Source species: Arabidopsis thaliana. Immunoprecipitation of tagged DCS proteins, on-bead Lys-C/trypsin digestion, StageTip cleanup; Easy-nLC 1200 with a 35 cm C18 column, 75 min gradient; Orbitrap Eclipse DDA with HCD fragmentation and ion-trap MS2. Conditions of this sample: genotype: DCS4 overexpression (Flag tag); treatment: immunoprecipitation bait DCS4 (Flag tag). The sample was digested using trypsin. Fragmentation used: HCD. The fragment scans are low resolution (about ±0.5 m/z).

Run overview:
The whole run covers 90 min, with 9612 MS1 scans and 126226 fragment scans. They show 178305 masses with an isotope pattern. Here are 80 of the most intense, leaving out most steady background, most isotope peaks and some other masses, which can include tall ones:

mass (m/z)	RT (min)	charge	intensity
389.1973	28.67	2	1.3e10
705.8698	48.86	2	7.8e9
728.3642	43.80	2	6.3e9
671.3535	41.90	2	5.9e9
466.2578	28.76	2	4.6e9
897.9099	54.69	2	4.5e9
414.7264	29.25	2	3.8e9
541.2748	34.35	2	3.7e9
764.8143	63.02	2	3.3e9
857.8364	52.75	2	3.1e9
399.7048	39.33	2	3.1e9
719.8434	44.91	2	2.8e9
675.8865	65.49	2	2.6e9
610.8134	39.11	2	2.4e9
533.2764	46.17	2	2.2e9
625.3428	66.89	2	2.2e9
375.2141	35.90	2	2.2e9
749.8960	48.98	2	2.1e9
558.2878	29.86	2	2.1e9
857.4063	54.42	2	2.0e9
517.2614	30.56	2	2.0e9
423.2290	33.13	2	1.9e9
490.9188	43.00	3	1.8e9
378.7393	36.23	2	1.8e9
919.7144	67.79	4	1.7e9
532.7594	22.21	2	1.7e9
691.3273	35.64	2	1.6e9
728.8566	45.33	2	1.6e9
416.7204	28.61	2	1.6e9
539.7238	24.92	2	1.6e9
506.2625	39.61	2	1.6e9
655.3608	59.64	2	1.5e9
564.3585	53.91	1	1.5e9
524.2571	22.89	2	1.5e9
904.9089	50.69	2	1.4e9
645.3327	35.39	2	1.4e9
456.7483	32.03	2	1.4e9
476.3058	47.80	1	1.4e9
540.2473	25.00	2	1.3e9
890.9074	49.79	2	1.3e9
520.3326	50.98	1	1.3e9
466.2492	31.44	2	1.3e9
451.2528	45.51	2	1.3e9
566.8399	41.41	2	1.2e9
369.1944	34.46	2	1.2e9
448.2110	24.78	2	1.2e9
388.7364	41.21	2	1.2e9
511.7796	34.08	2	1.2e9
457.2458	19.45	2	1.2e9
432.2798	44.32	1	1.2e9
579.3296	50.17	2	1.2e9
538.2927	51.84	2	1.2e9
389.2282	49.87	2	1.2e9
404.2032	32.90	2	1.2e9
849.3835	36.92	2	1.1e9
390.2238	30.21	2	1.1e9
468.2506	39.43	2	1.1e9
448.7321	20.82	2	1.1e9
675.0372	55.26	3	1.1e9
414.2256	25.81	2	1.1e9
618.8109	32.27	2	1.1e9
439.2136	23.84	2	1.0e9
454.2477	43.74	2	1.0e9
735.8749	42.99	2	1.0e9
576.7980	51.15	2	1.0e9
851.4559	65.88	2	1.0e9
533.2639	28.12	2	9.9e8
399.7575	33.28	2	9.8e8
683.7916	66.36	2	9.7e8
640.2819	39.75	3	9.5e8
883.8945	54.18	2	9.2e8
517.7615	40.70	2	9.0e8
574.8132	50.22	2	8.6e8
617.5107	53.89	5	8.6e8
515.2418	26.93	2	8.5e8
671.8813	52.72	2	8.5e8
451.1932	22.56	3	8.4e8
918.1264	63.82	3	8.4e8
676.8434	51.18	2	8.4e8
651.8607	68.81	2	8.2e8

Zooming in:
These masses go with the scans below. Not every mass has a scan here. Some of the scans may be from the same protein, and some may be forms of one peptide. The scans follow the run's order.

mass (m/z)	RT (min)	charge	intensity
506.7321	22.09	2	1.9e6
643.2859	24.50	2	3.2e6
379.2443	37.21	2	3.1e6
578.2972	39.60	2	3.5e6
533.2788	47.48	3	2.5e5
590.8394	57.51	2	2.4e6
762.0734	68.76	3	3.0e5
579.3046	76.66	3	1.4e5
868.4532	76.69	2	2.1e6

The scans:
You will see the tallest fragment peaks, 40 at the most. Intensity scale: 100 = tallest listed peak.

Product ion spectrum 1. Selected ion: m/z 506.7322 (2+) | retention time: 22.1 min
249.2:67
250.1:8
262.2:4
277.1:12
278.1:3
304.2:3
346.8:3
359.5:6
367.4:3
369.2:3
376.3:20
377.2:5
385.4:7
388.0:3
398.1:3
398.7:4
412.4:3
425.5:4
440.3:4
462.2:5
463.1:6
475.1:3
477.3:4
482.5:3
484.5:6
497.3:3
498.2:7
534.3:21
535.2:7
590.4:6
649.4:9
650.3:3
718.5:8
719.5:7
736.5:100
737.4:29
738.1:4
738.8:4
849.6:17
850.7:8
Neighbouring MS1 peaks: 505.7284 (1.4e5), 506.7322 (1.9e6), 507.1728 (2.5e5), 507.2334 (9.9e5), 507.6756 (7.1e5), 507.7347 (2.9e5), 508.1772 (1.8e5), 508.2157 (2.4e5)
Interpreted peaks: y2+ at 262.2, y3+ at 376.3, y4+ at 477.3, y5+ at 534.3, y6+ at 649.4, y7+ at 736.5, y8+ at 849.6, b2+ at 277.1, y7-H2O+ at 718.5, a2+ at 249.2, y3+ 13C at 377.2, y5+ 13C at 535.2, y6+ 13C at 650.3, y7+ 13C at 737.4, y8+ 13C at 850.7
Best match: YLSDGTNDK 99%
Source protein: Importin subunit alpha-2 (IMPA2, F4JL11) (or a close relative)

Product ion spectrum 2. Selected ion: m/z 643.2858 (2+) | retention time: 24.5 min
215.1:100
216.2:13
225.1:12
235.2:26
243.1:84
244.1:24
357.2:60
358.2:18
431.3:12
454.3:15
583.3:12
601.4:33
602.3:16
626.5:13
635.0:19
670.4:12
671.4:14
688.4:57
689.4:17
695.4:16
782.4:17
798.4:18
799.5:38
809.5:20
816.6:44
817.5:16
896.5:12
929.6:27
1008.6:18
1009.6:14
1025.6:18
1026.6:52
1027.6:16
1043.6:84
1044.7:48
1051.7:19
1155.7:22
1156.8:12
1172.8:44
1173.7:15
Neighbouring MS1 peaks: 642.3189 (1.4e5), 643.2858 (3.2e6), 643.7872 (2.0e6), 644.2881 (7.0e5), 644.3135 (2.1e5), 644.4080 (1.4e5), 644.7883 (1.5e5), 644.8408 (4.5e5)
Interpreted peaks: y2+ at 235.2, y5+ at 601.4, y6+ at 688.4, y7+ at 816.6, y8+ at 929.6, y9+ at 1043.6, y10+ at 1172.8, b2+ at 243.1, b3+ at 357.2, b9+ at 1051.7, y5-H2O+ at 583.3, y6-H2O+ at 670.4, y6-NH3+ at 671.4, y7-H2O+ at 798.4, y9-H2O+ at 1025.6, b2-H2O+ at 225.1, a2+ at 215.1, b3+ 13C at 358.2, y5+ 13C at 602.3, y6+ 13C at 689.4, y7+ 13C at 817.5, y9+ 13C at 1044.7, y10+ 13C at 1173.7
Best match: IENLQSHDNSE 99%
Source protein: Importin subunit alpha-2 (IMPA2, F4JL11)

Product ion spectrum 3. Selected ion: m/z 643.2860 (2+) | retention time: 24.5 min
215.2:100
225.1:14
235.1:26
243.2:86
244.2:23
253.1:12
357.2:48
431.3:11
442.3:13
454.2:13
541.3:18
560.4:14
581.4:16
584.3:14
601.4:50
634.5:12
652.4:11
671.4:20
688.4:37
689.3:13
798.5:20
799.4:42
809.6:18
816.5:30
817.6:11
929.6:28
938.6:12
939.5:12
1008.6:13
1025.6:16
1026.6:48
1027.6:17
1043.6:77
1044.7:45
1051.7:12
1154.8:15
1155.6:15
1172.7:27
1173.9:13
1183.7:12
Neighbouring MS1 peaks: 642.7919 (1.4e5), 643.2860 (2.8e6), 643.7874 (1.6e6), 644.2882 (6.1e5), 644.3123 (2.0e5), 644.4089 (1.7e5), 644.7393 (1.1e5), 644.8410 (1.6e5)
Same precursor as scan 2 and at about the same time. Recurring here: scan 2's b9+, y2+, y5+, y6+, y7+, y8+, y9+ and y10+.
Interpreted peaks: y2+ at 235.1, y5+ at 601.4, y6+ at 688.4, y7+ at 816.5, y8+ at 929.6, y9+ at 1043.6, y10+ at 1172.7, b2+ at 243.2, b3+ at 357.2, b9+ at 1051.7, y5-NH3+ at 584.3, y6-NH3+ at 671.4, y7-H2O+ at 798.5, y9-H2O+ at 1025.6, b2-H2O+ at 225.1, b5-NH3+ at 581.4, a2+ at 215.2, precursor-H2O++ at 634.5, y6+ 13C at 689.3, y7+ 13C at 817.6, y9+ 13C at 1044.7, y10+ 13C at 1173.9
Best match: IENLQSHDNSE 99%
Source protein: Importin subunit alpha-2 (IMPA2, F4JL11)

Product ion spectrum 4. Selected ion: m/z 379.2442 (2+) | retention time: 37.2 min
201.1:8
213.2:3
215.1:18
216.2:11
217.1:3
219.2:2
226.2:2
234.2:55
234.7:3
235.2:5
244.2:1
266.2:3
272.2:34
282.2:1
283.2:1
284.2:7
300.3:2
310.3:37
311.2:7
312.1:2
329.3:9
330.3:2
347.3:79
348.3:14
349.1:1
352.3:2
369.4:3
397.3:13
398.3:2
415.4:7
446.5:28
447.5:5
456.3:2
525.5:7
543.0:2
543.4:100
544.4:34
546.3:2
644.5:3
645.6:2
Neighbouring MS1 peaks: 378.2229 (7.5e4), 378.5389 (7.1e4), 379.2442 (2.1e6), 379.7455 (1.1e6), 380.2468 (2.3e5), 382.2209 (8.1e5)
Interpreted peaks: y2+ at 234.2, y3+ at 347.3, y4+ at 446.5, y5+ at 543.4, y5++ at 272.2, b2+ at 215.1, y5-H2O+ at 525.5, a3+ at 284.2, y4+ 13C at 447.5, y5+ 13C at 544.4
Best match: TLPVLSK 50%; alternatively TIPVLSK 50%
Mass alone cannot separate the I and L versions.
Source protein: AB hydrolase-1 domain-containing protein (AXX17_At4g14470, A0A178UU19)

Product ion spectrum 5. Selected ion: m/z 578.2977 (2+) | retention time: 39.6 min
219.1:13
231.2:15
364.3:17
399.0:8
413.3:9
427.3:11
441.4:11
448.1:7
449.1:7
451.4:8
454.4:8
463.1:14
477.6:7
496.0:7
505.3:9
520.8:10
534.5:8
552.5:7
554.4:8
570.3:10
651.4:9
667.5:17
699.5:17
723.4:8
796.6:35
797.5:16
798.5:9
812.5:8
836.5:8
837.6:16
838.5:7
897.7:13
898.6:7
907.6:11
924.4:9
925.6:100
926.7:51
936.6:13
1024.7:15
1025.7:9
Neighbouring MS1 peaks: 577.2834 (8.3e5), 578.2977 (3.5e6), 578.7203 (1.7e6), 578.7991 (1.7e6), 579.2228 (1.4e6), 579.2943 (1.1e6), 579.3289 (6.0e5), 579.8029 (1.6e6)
Interpreted peaks: y2+ at 231.2, b3+ at 364.3, b4+ at 451.4, b5+ at 552.5, b6+ at 667.5, b7+ at 796.6, b7++ at 399.0, b8+ at 925.6, b9+ at 1024.7, b5-H2O+ at 534.5, b8-H2O+ at 907.6, b7+ 13C at 797.5, b8+ 13C at 926.7, b9+ 13C at 1025.7
Best match: LIHSTDEEVL 85%; alternatively LLHSTDEEVL 15%
Mass alone cannot separate the I and L versions.
Source protein: Importin subunit alpha-2 (IMPA2, F4JL11) (or a close relative)

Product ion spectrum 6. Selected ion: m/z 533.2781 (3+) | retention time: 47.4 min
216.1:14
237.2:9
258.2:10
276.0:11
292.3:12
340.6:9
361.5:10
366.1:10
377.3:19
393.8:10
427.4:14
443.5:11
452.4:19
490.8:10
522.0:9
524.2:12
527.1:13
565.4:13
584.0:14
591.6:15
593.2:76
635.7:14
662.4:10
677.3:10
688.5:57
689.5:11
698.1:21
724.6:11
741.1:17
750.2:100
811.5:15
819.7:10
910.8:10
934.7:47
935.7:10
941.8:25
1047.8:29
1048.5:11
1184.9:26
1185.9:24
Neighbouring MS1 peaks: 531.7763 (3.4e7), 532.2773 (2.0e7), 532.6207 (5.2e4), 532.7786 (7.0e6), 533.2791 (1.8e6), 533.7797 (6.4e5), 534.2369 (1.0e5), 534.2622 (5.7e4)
Interpreted peaks: y3+ at 377.3, y5+ at 591.6, y6+ at 688.5, y7+ at 819.7, y8+ at 934.7, y9+ at 1047.8, y10+ at 1184.9, y10++ at 593.2, y13++ at 750.2, b8+ at 910.8, y13-H2O++ at 741.1, y6+ 13C at 689.5, y8+ 13C at 935.7, y10+ 13C at 1185.9
Best match: VSQVHIDMPTLTEK 99%
Source protein: a variant or close relative of Pyruvate kinase (At3g52990, Q94KE3)

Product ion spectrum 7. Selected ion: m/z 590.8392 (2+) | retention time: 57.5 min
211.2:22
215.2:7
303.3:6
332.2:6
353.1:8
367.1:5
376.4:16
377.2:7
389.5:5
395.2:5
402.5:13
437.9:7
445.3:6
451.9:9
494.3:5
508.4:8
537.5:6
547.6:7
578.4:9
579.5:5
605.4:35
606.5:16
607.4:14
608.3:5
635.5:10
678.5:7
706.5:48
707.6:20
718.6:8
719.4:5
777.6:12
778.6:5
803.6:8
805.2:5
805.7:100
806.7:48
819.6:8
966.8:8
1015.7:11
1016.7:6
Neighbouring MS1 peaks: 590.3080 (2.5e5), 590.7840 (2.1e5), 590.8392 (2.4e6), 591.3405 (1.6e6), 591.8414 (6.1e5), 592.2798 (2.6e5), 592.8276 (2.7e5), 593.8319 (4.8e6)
Interpreted peaks: y3+ at 376.4, b5+ at 578.4, b6+ at 635.5, b7+ at 706.5, b8+ at 805.7, b9++ at 451.9, b10+ at 1015.7, a7+ at 678.5, a8+ at 777.6, b7+ 13C at 707.6, b8+ 13C at 806.7, b10+ 13C at 1016.7
Best match: VVIEHGAVPIF 98%
Source protein: Importin subunit alpha-2 (IMPA2, F4JL11)

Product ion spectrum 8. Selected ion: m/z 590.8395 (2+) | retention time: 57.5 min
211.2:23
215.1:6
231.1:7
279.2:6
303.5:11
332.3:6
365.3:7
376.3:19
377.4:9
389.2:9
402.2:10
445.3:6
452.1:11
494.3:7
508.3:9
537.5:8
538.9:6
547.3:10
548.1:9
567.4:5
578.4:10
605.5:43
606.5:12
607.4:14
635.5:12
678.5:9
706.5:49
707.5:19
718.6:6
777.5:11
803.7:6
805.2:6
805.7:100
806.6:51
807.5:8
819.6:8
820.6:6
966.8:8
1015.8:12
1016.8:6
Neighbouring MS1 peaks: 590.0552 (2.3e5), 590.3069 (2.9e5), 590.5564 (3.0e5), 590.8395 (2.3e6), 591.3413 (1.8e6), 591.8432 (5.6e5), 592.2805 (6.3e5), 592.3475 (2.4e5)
Same precursor as scan 7 and at about the same time. Recurring here: scan 7's b5+, b6+, b7+, b8+, b9++, b10+ and y3+.
Interpreted peaks: y2+ at 279.2, y3+ at 376.3, b5+ at 578.4, b6+ at 635.5, b7+ at 706.5, b8+ at 805.7, b9++ at 452.1, b10+ at 1015.8, b10++ at 508.3, a7+ at 678.5, a8+ at 777.5, b7+ 13C at 707.5, b8+ 13C at 806.6, b10+ 13C at 1016.8
Best match: VVIEHGAVPIF 99%
Source protein: Importin subunit alpha-2 (IMPA2, F4JL11)

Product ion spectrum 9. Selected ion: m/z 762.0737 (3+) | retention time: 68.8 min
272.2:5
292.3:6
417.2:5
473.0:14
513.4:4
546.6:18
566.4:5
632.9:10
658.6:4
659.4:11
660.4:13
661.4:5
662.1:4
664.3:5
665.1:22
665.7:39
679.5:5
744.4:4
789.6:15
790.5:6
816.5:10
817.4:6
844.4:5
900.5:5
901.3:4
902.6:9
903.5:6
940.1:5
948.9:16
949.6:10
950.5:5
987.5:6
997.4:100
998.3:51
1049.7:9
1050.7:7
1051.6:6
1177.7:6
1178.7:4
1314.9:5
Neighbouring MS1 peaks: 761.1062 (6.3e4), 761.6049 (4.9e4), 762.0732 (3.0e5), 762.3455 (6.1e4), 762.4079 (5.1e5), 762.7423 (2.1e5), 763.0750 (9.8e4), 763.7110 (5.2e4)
Interpreted peaks: y2+ at 272.2, y4+ at 513.4, y5+ at 660.4, y6+ at 789.6, y7+ at 902.6, y8+ at 1049.7, y9+ at 1177.7, y10+ at 1314.9, y15++ at 948.9, y15+++ at 632.9, y16++ at 997.4, y16+++ at 665.1, b2+ at 292.3, y16-H2O+++ or y16-NH3+++ at 659.4, y5+ 13C at 661.4, y6+ 13C at 790.5, y7+ 13C at 903.5, y8+ 13C at 1050.7, y9+ 13C at 1178.7
Best match: YKPPIEELHQFLEFQLPR 99%
Source protein: MACPF domain-containing protein At4g24290 (At4g24290, Q9STW5) (or a close relative)

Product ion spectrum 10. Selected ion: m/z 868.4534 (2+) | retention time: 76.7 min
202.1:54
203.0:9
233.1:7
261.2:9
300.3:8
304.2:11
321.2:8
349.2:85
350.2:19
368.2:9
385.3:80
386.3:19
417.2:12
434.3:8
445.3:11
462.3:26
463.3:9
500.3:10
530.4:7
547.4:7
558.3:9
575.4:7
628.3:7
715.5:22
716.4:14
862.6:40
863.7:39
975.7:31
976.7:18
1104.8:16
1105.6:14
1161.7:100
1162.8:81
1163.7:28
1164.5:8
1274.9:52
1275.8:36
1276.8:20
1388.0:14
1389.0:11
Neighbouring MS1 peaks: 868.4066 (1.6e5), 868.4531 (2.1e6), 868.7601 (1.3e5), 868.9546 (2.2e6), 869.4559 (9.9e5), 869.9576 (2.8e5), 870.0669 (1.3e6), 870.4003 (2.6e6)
Interpreted peaks: y3+ at 385.3, y4+ at 500.3, y5+ at 628.3, y6+ at 715.5, y7+ at 862.6, y8+ at 975.7, y9+ at 1104.8, y10+ at 1161.7, y11+ at 1274.9, y12+ at 1388.0, b2+ at 202.1, b3+ at 349.2, b4+ at 462.3, b5+ at 575.4, b4-NH3+ at 445.3, b5-NH3+ at 558.3, a3+ at 321.2, a4+ at 434.3, a5+ at 547.4, b3+ 13C at 350.2, y3+ 13C at 386.3, b4+ 13C at 463.3, y8+ 13C at 976.7, y10+ 13C at 1162.8, y11+ 13C at 1275.8, y12+ 13C at 1389.0
Best match: SNFLLGEIFSQDPLR 99%
Source protein: AB hydrolase-1 domain-containing protein (AXX17_At4g14470, A0A178UU19)

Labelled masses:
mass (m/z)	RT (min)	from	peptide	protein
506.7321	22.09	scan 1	YLSDGTNDK	IMPA2 (or a close relative)
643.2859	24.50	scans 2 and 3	IENLQSHDNSE	IMPA2
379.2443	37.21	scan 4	TLPVLSK (I or L uncertain)	AB hydrolase-1 domain-containing protein (A0A178UU19)
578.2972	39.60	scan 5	LIHSTDEEVL	IMPA2 (or a close relative)
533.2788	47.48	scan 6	VSQVHIDMPTLTEK	a variant or close relative of Pyruvate kinase (Q94KE3)
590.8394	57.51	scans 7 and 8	VVIEHGAVPIF	IMPA2
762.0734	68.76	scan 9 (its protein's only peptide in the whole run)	YKPPIEELHQFLEFQLPR	At4g24290 (or a close relative) (rests on one peptide)
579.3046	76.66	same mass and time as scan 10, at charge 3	SNFLLGEIFSQDPLR	AB hydrolase-1 domain-containing protein (A0A178UU19)
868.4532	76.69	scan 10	SNFLLGEIFSQDPLR	AB hydrolase-1 domain-containing protein (A0A178UU19)

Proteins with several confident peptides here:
- Scans 1, 2, 3, 5, 7 and 8: 4 peptides of Importin subunit alpha-2 (IMPA2, F4JL11). These scans cover residues 158-168, 255-264, 273-281 and 476-486 of its 535 residues. 2 of the peptides could also come from a close relative.
- Scans 4 and 10: 2 peptides of AB hydrolase-1 domain-containing protein (AXX17_At4g14470, A0A178UU19). These scans cover residues 152-158 and 278-292 of its 418 residues.